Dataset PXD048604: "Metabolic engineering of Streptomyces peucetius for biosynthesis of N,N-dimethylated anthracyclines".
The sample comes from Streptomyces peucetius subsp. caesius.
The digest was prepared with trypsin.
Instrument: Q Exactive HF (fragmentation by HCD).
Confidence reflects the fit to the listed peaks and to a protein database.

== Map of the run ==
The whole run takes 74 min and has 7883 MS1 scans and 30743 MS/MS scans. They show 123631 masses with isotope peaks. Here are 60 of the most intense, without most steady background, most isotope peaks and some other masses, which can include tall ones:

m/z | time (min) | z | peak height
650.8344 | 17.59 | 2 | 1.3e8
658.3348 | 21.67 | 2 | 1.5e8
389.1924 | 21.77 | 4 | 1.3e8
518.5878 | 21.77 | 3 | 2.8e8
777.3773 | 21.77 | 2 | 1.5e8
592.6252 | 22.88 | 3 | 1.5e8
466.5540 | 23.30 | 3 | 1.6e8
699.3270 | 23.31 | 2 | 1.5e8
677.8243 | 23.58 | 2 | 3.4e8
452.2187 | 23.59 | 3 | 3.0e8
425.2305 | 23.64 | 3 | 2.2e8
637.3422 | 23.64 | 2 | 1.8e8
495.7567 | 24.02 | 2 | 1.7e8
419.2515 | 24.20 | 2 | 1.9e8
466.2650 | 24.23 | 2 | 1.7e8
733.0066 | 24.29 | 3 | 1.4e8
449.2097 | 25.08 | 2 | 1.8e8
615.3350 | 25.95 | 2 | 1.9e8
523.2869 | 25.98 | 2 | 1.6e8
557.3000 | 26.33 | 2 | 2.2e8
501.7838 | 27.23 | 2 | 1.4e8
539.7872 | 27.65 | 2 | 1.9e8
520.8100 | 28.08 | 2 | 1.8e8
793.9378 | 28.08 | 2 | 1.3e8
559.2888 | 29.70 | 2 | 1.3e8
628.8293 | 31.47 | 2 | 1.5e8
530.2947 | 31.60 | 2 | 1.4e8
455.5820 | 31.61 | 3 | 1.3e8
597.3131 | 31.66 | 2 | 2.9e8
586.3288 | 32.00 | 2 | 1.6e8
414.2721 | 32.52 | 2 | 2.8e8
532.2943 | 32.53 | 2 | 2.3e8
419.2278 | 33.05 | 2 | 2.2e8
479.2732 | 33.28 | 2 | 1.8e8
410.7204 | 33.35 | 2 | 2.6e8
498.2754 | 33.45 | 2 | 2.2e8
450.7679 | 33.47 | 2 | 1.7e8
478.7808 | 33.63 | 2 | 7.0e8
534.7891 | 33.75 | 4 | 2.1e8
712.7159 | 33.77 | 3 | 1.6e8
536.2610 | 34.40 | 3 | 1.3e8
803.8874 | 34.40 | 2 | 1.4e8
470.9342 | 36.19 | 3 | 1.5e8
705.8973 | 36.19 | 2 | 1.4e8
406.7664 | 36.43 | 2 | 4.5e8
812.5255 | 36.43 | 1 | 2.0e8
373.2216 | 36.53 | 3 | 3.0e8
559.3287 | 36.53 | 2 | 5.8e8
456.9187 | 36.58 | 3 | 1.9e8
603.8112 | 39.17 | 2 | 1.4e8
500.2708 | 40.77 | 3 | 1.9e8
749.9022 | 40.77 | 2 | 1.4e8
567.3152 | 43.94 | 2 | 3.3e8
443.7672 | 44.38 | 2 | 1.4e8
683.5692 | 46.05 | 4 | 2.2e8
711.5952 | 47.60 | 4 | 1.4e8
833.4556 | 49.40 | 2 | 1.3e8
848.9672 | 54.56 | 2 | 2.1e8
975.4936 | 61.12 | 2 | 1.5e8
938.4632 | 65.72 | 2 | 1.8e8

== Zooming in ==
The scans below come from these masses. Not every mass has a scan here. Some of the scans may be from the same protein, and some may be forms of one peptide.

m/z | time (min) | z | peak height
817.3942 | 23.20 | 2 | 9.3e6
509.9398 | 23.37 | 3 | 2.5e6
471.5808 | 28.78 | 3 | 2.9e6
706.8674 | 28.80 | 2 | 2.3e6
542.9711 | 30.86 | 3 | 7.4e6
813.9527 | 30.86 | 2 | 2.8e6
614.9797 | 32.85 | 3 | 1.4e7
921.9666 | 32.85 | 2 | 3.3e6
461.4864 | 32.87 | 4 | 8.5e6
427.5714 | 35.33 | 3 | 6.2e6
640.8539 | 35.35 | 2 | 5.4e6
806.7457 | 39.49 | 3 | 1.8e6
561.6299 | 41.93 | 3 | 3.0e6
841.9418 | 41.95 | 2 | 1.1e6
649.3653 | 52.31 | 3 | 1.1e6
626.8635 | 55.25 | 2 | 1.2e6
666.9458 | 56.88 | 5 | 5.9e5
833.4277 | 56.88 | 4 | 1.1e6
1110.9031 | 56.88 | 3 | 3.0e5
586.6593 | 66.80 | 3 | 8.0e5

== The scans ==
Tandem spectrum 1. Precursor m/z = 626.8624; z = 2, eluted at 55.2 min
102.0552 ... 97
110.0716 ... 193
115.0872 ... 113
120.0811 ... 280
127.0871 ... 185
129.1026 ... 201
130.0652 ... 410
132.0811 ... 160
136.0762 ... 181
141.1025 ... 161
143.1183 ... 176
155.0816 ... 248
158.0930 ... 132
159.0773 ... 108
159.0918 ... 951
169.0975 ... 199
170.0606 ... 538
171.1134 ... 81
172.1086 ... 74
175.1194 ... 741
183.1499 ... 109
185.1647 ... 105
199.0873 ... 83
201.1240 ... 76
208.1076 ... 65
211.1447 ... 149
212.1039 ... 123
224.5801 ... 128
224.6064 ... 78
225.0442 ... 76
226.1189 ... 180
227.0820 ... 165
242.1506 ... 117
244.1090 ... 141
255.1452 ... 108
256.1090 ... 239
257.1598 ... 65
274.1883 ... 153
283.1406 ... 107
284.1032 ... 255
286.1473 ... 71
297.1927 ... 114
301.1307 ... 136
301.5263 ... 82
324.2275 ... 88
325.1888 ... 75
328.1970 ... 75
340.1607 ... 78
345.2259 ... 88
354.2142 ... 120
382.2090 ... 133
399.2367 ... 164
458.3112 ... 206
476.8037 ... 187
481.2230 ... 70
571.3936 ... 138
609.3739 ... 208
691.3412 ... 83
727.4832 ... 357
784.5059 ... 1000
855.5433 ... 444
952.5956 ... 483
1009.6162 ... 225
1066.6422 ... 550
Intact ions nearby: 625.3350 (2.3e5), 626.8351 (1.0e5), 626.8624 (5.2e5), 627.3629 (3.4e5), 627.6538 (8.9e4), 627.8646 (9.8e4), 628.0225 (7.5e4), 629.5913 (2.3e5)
Marked peaks: 127.0871 internal GP-CO, 141.1025 internal PA-CO, 143.1183 internal GL-CO, 155.0816 internal GP, 158.0930 y1-NH3, 159.0918 imm(W), 169.0975 internal PA, 171.1134 internal GL, 175.1194 y1, 212.1039 internal GGP, 226.1189 internal GPA, 244.1090 b2, 257.1598 y2-NH3, 274.1883 y2, 283.1406 internal GGPA, 301.1307 b3, 325.1888 internal PAGV, 328.1970 y3-NH3, 345.2259 y3, 382.2090 internal PAGVG, 458.3112 y4, 476.8037 y10^2, 571.3936 y5, 727.4832 y7, 784.5059 y8, 855.5433 y9, 952.5956 y10, 1009.6162 y11, 1066.6422 y12
Possible peptides:
1. WGGPAGVGLLAVR 99%
Source protein: Cysteine desulfurase/sulfurtransferase TusA family protein (OGH68_09475, A0ABY6I3Z0)

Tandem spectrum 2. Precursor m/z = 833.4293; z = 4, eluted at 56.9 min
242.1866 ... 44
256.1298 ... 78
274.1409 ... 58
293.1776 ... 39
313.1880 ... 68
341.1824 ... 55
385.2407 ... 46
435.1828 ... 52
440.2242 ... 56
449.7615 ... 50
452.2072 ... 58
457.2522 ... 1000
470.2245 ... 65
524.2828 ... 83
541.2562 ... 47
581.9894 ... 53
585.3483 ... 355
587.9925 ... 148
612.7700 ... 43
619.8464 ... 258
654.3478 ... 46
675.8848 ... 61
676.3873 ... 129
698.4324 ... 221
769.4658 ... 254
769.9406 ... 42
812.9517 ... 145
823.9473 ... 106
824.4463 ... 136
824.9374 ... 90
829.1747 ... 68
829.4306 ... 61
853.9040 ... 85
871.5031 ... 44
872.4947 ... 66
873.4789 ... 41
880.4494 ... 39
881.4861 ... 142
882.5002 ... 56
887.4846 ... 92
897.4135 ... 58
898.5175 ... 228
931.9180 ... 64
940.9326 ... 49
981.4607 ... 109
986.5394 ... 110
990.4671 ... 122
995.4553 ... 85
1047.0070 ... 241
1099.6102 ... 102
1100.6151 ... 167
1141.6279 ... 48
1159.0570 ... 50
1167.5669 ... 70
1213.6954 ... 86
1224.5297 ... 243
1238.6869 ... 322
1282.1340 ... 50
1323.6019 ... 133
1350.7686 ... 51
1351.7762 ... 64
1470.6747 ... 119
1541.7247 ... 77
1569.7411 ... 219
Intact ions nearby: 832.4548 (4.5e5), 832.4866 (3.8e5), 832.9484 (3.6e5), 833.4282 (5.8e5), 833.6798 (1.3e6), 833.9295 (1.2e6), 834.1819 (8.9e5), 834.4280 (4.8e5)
Marked peaks: 242.1866 internal LK, 256.1298 internal SSV-H2O, 274.1409 internal SSV, 293.1776 y5^2, 341.1824 internal PSGV, 385.2407 y7^2, 440.2242 y4-NH3, 449.7615 y8^2, 457.2522 y4, 470.2245 internal PSGVE, 585.3483 y5, 587.9925 y17^3, 612.7700 b12^2, 619.8464 y12^2, 676.3873 y13^2, 698.4324 y6, 769.4658 y7, 812.9517 y16^2, 829.1747 p-NH3^4, 829.4306 p-NH3^4 13C, 853.9040 b16^2, 872.4947 y17-H2O^2, 881.4861 y17^2, 897.4135 b17^2, 898.5175 y8, 931.9180 b18-H2O^2, 940.9326 b18^2, 981.4607 b19-H2O^2, 990.4671 b19^2, 995.4553 b9, 1047.0070 b20^2, 1141.6279 y11, 1159.0570 b23-NH3^2, 1167.5669 b23^2, 1224.5297 b12, 1238.6869 y12, 1323.6019 b13, 1351.7762 y13, 1470.6747 b14, 1569.7411 b15
Possible peptides:
1. GFGFLSRDDGGDVFVHSSVLPSGVEALKPGQR 99%

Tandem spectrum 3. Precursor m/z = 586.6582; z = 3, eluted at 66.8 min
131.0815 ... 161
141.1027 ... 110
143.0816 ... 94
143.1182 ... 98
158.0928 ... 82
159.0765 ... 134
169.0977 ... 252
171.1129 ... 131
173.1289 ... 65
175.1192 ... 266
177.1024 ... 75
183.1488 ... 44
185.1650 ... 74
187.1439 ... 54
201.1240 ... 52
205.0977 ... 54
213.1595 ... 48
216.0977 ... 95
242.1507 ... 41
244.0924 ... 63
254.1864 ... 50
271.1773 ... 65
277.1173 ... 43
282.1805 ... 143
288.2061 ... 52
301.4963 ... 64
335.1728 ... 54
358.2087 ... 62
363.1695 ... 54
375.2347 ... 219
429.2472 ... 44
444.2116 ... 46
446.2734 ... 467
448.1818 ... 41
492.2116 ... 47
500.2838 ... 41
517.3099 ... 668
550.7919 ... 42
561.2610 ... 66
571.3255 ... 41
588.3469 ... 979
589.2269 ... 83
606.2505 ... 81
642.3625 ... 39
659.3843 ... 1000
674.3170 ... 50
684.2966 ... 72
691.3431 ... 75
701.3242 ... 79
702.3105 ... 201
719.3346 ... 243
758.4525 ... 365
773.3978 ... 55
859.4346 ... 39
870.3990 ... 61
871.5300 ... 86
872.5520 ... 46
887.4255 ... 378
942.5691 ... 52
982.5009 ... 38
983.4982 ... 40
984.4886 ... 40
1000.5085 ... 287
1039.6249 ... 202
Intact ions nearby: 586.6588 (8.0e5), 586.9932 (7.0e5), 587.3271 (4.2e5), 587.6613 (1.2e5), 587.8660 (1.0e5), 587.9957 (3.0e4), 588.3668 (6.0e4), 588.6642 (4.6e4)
Marked peaks: 131.0815 a2, 141.1027 internal PA-CO, 143.0816 internal AA, 143.1182 internal VA-CO, 158.0928 y1-NH3, 159.0765 b2, 169.0977 internal PA, 171.1129 internal VA, 173.1289 internal SL-CO, 175.1192 y1, 177.1024 internal GF-CO, 185.1650 internal IV-CO, 201.1240 internal SL, 205.0977 internal GF, 213.1595 internal IV, 216.0977 b3, 242.1507 internal VAA, 244.0924 internal EN, 271.1773 y2-NH3, 277.1173 internal FE, 282.1805 internal IPA, 288.2061 y2, 335.1728 a4, 358.2087 y3-NH3, 363.1695 b4, 375.2347 y3, 429.2472 y4-NH3, 446.2734 y4, 448.1818 internal GFEN, 492.2116 b5, 500.2838 y5-NH3, 517.3099 y5, 571.3255 y6-NH3, 588.3469 y6, 589.2269 b6-NH3, 606.2505 b6, 642.3625 y7-NH3, 659.3843 y7, 691.3431 a7, 701.3242 b7-H2O, 702.3105 b7-NH3, 719.3346 b7, 758.4525 y8, 859.4346 a9, 870.3990 b9-NH3, 871.5300 y9, 887.4255 b9, 942.5691 y10, 982.5009 b10-H2O, 983.4982 b10-H2O 13C, 1000.5085 b10, 1039.6249 y11
Possible peptides:
1. SAGFENIPAIVAAAASLR 99%
Source protein: Cysteine desulfurase/sulfurtransferase TusA family protein (OGH68_09475, A0ABY6I3Z0)

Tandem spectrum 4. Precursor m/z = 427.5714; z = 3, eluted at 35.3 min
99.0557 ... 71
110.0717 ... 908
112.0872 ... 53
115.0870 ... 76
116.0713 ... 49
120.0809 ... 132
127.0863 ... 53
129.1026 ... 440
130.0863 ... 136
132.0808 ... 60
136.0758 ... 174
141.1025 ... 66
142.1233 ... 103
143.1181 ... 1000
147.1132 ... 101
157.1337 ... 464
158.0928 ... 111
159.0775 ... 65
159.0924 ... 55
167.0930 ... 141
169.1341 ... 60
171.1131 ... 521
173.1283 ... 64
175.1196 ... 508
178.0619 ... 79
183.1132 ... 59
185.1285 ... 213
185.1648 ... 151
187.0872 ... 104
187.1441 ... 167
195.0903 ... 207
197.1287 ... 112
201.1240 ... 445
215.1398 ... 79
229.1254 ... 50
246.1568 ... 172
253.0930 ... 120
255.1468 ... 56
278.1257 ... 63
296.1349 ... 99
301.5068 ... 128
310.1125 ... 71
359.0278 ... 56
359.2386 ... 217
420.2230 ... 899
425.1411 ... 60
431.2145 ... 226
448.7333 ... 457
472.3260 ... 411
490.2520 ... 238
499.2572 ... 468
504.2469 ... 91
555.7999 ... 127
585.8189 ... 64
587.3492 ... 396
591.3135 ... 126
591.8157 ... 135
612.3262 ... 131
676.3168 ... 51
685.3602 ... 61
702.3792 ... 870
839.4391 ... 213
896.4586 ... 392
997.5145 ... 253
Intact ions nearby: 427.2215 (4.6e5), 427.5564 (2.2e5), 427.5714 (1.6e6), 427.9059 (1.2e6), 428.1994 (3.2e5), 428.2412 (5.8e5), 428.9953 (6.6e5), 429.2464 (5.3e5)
Marked peaks: 110.0717 imm(H), 112.0872 imm(R-NH3), 143.1181 a2, 157.1337 internal AL-CO, 158.0928 y1-NH3, 159.0775 internal TG, 171.1131 b2, 175.1196 y1, 185.1285 internal AL, 187.1441 internal LT-CO, 197.1287 internal LT-H2O, 215.1398 internal LT, 246.1568 y2, 253.0930 internal HD, 278.1257 internal TGH-H2O, 296.1349 internal TGH, 310.1125 internal GHD, 359.2386 y3, 420.2230 y7^2, 425.1411 internal GHDD, 448.7333 y8^2, 472.3260 y4, 490.2520 y9-H2O^2, 499.2572 y9^2, 555.7999 y10^2, 587.3492 y5, 591.3135 y11^2, 591.8157 y11^2 13C, 702.3792 y6, 839.4391 y7, 896.4586 y8, 997.5145 y9
Possible peptides:
1. VALTGHDDILAR 99%

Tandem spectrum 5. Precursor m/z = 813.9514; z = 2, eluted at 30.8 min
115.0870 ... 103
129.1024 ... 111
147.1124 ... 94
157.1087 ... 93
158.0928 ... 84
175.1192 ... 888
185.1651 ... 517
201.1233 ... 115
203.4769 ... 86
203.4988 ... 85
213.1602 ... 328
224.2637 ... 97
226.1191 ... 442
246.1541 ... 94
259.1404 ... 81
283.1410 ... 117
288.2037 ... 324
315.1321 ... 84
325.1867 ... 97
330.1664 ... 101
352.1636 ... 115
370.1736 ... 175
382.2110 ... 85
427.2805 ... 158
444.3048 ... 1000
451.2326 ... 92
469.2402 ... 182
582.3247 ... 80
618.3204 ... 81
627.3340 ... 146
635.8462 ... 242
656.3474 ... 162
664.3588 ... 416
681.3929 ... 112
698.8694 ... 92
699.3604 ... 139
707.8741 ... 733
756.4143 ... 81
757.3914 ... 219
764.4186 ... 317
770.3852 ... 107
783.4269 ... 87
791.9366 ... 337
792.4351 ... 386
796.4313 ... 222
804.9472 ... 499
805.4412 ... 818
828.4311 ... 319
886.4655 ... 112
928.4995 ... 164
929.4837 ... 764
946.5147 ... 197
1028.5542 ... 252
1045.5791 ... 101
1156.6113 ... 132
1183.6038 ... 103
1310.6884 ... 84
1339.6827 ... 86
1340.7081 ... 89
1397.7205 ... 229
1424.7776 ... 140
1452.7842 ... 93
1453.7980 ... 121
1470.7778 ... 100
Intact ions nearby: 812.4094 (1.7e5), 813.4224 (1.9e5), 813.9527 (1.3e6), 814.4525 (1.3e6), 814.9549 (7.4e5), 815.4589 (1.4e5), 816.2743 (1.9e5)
Marked peaks: 157.1087 y1-H2O, 158.0928 y1-NH3, 175.1192 y1, 185.1651 a2, 201.1233 internal LS, 213.1602 b2, 226.1191 internal PQ, 283.1410 internal GPQ, 288.2037 y2, 325.1867 internal PQV, 370.1736 internal SGPQ, 382.2110 internal GPQV, 427.2805 y3-NH3, 444.3048 y3, 582.3247 b6, 627.3340 y11-NH3^2, 635.8462 y11^2, 656.3474 y5-NH3, 664.3588 y12^2, 681.3929 b7, 698.8694 y13-H2O^2, 699.3604 y13-NH3^2, 707.8741 y13^2, 756.4143 y6-H2O, 757.3914 y6-NH3, 764.4186 y14^2, 804.9472 p-H2O^2, 805.4412 p-NH3^2, 828.4311 y7-NH3, 928.4995 y8-H2O, 929.4837 y8-NH3, 946.5147 y8, 1028.5542 y9-NH3, 1045.5791 y9, 1156.6113 y10-NH3, 1183.6038 b12, 1310.6884 y12-NH3, 1397.7205 y13-NH3, 1452.7842 b14, 1453.7980 b14 13C
Possible peptides:
1. VLSGPQVTATNDRLR 99%

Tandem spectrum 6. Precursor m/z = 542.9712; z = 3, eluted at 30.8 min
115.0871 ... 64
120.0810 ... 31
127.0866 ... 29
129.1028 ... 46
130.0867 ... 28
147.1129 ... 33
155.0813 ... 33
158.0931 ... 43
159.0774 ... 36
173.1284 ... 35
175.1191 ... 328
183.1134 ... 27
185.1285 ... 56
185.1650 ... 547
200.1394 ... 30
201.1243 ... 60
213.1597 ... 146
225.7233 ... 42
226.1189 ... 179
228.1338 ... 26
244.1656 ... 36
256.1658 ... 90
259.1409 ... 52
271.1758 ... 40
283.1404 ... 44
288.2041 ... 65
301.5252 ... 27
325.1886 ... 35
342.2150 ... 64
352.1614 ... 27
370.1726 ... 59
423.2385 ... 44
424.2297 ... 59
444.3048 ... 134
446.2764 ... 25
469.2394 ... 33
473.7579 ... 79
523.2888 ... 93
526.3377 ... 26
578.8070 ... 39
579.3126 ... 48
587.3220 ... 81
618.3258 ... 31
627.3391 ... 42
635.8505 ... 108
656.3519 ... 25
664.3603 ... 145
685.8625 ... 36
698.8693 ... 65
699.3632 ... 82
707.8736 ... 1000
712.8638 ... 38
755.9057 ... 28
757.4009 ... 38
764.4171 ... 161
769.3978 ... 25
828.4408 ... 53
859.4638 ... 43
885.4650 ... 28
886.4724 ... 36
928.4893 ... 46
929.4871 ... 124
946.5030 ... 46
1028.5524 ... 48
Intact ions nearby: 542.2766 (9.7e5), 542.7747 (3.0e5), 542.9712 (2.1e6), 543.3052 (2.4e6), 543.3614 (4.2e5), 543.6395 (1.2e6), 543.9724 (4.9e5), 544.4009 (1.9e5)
Same neutral mass as scan 5, in a different charge state and at about the same time. Shared peaks include scan 5's y1, y2, y3, y8, y11^2, y12^2, y13^2 and y14^2.
Marked peaks: 127.0866 internal GP-CO, 155.0813 internal GP, 158.0931 y1-NH3, 173.1284 internal LS-CO, 175.1191 y1, 183.1134 internal LS-H2O, 185.1650 a2, 200.1394 internal QV-CO, 201.1243 internal LS, 213.1597 b2, 226.1189 internal PQ, 228.1338 internal QV, 271.1758 y2-NH3, 283.1404 internal GPQ, 288.2041 y2, 325.1886 internal PQV, 370.1726 internal SGPQ, 423.2385 y7^2, 444.3048 y3, 473.7579 y8^2, 523.2888 y9^2, 578.8070 y10-NH3^2, 579.3126 y10-NH3^2 13C, 587.3220 y10^2, 627.3391 y11-NH3^2, 635.8505 y11^2, 656.3519 y5-NH3, 664.3603 y12^2, 698.8693 y13-H2O^2, 699.3632 y13-NH3^2, 707.8736 y13^2, 755.9057 y14-NH3^2, 757.4009 y6-NH3, 764.4171 y14^2, 828.4408 y7-NH3, 928.4893 y8-H2O, 929.4871 y8-NH3, 946.5030 y8, 1028.5524 y9-NH3
Possible peptides:
1. VLSGPQVTATNDRLR 99%

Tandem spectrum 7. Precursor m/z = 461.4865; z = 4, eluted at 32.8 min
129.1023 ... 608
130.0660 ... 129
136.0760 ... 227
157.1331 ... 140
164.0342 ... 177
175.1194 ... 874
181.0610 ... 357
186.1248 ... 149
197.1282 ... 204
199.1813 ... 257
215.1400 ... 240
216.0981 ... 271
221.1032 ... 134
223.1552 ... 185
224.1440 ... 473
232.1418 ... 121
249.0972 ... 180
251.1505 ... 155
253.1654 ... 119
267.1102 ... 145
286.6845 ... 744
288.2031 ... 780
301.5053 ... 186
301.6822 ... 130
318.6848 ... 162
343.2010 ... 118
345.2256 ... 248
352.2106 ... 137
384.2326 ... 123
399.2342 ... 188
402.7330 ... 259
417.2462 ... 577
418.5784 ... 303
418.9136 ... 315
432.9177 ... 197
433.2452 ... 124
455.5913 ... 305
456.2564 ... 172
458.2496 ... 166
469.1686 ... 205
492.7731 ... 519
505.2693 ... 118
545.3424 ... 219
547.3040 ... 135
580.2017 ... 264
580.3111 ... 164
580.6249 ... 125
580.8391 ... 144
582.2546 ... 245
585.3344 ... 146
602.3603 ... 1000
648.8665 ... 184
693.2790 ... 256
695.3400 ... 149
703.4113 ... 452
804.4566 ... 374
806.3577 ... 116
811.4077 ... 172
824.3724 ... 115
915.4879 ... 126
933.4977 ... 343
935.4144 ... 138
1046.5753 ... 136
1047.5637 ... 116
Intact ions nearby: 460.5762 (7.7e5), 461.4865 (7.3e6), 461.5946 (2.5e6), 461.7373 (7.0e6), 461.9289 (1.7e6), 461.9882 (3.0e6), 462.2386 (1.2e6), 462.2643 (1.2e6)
Marked peaks: 175.1194 y1, 186.1248 internal GK, 216.0981 b2, 223.1552 internal HL-CO, 249.0972 internal EH-H2O, 251.1505 internal HL, 267.1102 internal EH, 288.2031 y2, 301.6822 y5^2, 343.2010 y6-H2O^2, 352.2106 y6^2, 399.2342 y3-H2O, 402.7330 y7^2, 417.2462 y3, 432.9177 y11^3, 458.2496 y8-H2O^2, 469.1686 internal DSEH, 545.3424 y4, 585.3344 y5-NH3, 602.3603 y5, 648.8665 y11^2, 703.4113 y6, 804.4566 y7, 915.4879 y8-H2O, 933.4977 y8, 1046.5753 y9
Possible peptides:
1. SQDSEHLLETTGKELR 99%

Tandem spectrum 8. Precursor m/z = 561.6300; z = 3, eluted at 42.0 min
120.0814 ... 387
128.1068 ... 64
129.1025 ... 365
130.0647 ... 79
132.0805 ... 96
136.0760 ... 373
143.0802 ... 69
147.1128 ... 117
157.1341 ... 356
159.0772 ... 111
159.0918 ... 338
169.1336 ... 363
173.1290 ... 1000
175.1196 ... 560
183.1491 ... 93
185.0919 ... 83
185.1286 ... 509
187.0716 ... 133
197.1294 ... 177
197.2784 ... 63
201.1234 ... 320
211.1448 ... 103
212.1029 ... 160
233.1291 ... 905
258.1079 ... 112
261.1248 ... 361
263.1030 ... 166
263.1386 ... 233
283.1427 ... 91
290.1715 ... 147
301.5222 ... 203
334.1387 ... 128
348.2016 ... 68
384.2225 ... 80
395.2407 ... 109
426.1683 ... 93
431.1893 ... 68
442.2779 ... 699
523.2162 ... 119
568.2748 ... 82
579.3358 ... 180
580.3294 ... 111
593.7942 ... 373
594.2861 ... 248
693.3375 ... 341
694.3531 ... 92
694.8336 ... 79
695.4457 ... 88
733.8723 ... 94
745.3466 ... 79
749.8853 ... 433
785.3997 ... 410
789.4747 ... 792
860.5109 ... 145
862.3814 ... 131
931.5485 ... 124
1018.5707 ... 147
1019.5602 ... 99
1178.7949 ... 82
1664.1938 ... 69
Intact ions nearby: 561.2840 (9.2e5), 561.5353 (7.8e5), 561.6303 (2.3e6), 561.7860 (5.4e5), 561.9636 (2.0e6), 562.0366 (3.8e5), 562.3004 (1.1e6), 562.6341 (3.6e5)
Marked peaks: 120.0814 imm(F), 136.0760 imm(Y), 175.1196 y1, 233.1291 a2, 258.1079 internal DAA, 261.1248 b2, 290.1715 y5^2, 334.1387 internal FDA, 348.2016 internal PLH, 395.2407 y7^2, 426.1683 internal YFD, 442.2779 y4, 523.2162 b4, 579.3358 y5, 789.4747 y7, 860.5109 y8, 931.5485 y9, 1018.5707 y10
Possible peptides:
1. PYFDAASAAPLHPVAR 99%
Source protein: Cysteine desulfurase/sulfurtransferase TusA family protein (OGH68_09475, A0ABY6I3Z0)

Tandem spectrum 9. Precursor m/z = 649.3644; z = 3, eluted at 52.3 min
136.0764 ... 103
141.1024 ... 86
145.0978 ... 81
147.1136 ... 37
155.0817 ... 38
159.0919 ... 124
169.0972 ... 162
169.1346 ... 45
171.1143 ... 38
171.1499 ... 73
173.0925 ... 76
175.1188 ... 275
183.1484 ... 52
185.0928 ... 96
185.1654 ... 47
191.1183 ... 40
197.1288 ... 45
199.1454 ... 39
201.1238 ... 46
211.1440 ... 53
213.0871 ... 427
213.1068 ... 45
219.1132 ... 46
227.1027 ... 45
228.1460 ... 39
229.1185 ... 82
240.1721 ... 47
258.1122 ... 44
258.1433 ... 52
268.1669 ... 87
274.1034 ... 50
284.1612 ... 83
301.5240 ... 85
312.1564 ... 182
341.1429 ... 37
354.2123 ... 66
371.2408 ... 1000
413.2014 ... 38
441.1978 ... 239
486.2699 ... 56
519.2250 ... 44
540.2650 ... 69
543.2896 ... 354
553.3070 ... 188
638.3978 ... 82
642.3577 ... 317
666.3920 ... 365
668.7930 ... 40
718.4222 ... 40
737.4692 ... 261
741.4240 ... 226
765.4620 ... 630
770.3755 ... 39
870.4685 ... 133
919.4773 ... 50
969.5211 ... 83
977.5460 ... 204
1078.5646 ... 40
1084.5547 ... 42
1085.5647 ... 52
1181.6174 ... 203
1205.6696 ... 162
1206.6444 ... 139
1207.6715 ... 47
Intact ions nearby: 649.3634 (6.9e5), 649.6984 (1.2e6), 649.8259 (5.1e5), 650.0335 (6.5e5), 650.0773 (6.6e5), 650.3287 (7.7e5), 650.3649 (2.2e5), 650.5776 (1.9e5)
Marked peaks: 169.1346 internal VP-CO, 171.1499 internal VV-CO, 175.1188 y1, 185.0928 internal PD-CO, 197.1288 internal VP, 199.1454 internal VV, 201.1238 internal VE-CO, 213.0871 internal PD, 227.1027 internal PE, 228.1460 b2, 229.1185 internal VE, 312.1564 internal VPD, 354.2123 y3-NH3, 371.2408 y3, 441.1978 internal PDVE, 486.2699 y4, 540.2650 internal PDVEV, 543.2896 y5, 553.3070 b5, 638.3978 a6, 642.3577 y6, 666.3920 b6, 737.4692 a7, 741.4240 y7, 765.4620 b7, 870.4685 y8, 977.5460 b9, 1084.5547 y10, 1085.5647 y10 13C, 1181.6174 y11, 1205.6696 b11
Possible peptides:
1. ARVPELVPDVEVVGDPVR 99%
Source protein: Cysteine desulfurase/sulfurtransferase TusA family protein (OGH68_09475, A0ABY6I3Z0)

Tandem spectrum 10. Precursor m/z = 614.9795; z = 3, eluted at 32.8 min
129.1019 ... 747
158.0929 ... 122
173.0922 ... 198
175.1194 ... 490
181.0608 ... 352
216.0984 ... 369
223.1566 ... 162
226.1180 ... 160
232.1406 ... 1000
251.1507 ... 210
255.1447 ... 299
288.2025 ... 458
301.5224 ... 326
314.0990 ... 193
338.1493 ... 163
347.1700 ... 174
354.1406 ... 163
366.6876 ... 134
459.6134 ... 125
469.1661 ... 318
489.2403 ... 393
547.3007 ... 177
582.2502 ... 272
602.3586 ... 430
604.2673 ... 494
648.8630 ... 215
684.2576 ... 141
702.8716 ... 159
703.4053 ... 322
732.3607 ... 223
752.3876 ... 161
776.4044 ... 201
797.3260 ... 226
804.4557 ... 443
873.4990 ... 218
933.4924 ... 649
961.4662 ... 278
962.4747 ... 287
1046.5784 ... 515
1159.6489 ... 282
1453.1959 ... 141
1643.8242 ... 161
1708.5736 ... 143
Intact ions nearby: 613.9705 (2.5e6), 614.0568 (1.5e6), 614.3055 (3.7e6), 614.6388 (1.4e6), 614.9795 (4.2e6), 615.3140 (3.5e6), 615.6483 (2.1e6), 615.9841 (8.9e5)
Same neutral mass as scan 7, at another charge and at about the same time. Shared peaks include scan 7's y1, y2, y5, y6, y7, y8, y9 and y11^2.
Marked peaks: 158.0929 y1-NH3, 175.1194 y1, 216.0984 b2, 288.2025 y2, 314.0990 b3-NH3, 354.1406 internal SEH, 469.1661 internal DSEH, 602.3586 y5, 648.8630 y11^2, 684.2576 b6, 703.4053 y6, 797.3260 b7, 804.4557 y7, 933.4924 y8, 1046.5784 y9, 1159.6489 y10
Possible peptides:
1. SQDSEHLLETTGKELR 99%

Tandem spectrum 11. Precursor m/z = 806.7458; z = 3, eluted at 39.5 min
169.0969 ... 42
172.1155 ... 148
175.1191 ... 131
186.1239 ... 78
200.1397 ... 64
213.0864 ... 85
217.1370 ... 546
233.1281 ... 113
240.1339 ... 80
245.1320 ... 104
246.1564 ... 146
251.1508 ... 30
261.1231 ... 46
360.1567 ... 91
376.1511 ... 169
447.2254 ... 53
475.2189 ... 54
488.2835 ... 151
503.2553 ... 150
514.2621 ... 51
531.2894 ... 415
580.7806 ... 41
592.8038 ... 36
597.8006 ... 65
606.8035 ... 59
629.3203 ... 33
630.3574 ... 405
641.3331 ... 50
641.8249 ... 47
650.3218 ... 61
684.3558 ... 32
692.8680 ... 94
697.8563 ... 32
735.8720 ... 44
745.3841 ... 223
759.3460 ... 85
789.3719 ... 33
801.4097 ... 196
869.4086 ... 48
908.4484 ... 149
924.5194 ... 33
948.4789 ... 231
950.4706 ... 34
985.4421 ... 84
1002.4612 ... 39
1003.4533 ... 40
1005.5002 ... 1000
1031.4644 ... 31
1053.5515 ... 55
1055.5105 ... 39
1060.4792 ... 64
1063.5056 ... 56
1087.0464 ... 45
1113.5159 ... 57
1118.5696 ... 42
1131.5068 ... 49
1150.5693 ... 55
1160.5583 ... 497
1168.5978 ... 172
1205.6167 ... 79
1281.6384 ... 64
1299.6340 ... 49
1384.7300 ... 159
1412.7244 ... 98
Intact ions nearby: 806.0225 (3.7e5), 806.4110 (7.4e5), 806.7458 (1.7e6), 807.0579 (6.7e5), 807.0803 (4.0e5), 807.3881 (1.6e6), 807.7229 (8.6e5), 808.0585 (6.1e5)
Marked peaks: -
Possible peptides: unknown

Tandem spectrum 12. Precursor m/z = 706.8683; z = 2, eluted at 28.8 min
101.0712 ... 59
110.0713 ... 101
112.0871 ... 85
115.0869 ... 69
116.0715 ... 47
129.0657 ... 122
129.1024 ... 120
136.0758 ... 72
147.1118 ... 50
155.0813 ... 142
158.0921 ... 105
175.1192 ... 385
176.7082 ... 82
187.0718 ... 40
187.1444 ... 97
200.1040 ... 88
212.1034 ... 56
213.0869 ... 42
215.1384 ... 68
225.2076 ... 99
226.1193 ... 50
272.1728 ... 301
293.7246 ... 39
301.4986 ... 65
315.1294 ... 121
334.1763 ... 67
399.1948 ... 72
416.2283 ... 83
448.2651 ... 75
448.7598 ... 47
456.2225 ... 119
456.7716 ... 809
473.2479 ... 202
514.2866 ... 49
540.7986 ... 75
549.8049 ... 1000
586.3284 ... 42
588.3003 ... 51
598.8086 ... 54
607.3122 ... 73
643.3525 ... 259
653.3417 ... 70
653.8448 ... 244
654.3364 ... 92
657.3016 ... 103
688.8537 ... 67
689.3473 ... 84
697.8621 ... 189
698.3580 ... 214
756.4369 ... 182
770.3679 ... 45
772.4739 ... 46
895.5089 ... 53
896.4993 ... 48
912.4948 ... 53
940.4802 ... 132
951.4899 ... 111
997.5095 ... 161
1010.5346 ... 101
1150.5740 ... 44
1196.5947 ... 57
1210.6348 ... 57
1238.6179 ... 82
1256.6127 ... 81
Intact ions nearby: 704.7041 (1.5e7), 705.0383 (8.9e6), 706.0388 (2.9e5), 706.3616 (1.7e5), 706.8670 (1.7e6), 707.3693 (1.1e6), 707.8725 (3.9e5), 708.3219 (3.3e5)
Marked peaks: 101.0712 a2, 112.0871 imm(R-NH3), 129.0657 b2, 155.0813 internal GP, 158.0921 y1-NH3, 175.1192 y1, 187.0718 internal AD, 200.1040 b3, 212.1034 internal GPG, 315.1294 b4, 399.1948 y4-NH3, 416.2283 y4, 448.2651 y9-NH3^2, 456.2225 y5-NH3, 456.7716 y9^2, 473.2479 y5, 514.2866 y10^2, 540.7986 y11-H2O^2, 549.8049 y11^2, 586.3284 y6, 598.8086 y12-NH3^2, 607.3122 y12^2, 643.3525 y7, 657.3016 b7, 697.8621 p-H2O^2, 698.3580 p-NH3^2, 756.4369 y8, 770.3679 b8, 895.5089 y9-NH3, 912.4948 a10, 940.4802 b10, 997.5095 b11, 1010.5346 y10-NH3, 1196.5947 y12-NH3, 1238.6179 b14
Possible peptides:
1. AGADADRLGLGPGSR 99%

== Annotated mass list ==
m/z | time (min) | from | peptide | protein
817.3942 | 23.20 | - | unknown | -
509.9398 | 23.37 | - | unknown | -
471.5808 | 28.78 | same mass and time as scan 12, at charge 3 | AGADADRLGLGPGSR | -
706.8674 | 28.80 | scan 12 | AGADADRLGLGPGSR | -
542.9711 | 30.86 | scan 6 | VLSGPQVTATNDRLR | -
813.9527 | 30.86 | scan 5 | VLSGPQVTATNDRLR | -
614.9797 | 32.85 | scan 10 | SQDSEHLLETTGKELR | -
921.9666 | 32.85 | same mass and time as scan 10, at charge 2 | SQDSEHLLETTGKELR | -
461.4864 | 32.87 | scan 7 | SQDSEHLLETTGKELR | -
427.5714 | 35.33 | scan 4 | VALTGHDDILAR | -
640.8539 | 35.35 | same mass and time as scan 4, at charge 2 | VALTGHDDILAR | -
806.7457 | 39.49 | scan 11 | unknown | -
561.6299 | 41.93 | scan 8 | PYFDAASAAPLHPVAR | Cysteine desulfurase/sulfurtransferase TusA family protein (A0ABY6I3Z0)
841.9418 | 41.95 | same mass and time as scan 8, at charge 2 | PYFDAASAAPLHPVAR | Cysteine desulfurase/sulfurtransferase TusA family protein (A0ABY6I3Z0)
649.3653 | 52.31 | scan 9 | ARVPELVPDVEVVGDPVR | Cysteine desulfurase/sulfurtransferase TusA family protein (A0ABY6I3Z0)
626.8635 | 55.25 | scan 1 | WGGPAGVGLLAVR | Cysteine desulfurase/sulfurtransferase TusA family protein (A0ABY6I3Z0)
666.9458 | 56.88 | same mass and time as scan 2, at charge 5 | GFGFLSRDDGGDVFVHSSVLPSGVEALKPGQR | -
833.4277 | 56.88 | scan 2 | GFGFLSRDDGGDVFVHSSVLPSGVEALKPGQR | -
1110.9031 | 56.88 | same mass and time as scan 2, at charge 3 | GFGFLSRDDGGDVFVHSSVLPSGVEALKPGQR | -
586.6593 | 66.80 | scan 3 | SAGFENIPAIVAAAASLR | Cysteine desulfurase/sulfurtransferase TusA family protein (A0ABY6I3Z0)

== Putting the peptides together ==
- Scans 1, 3, 8 and 9: 4 peptides of Cysteine desulfurase/sulfurtransferase TusA family protein (OGH68_09475, A0ABY6I3Z0). These scans cover residues 2-17, 198-210, 229-246 and 268-285 of its 470 residues.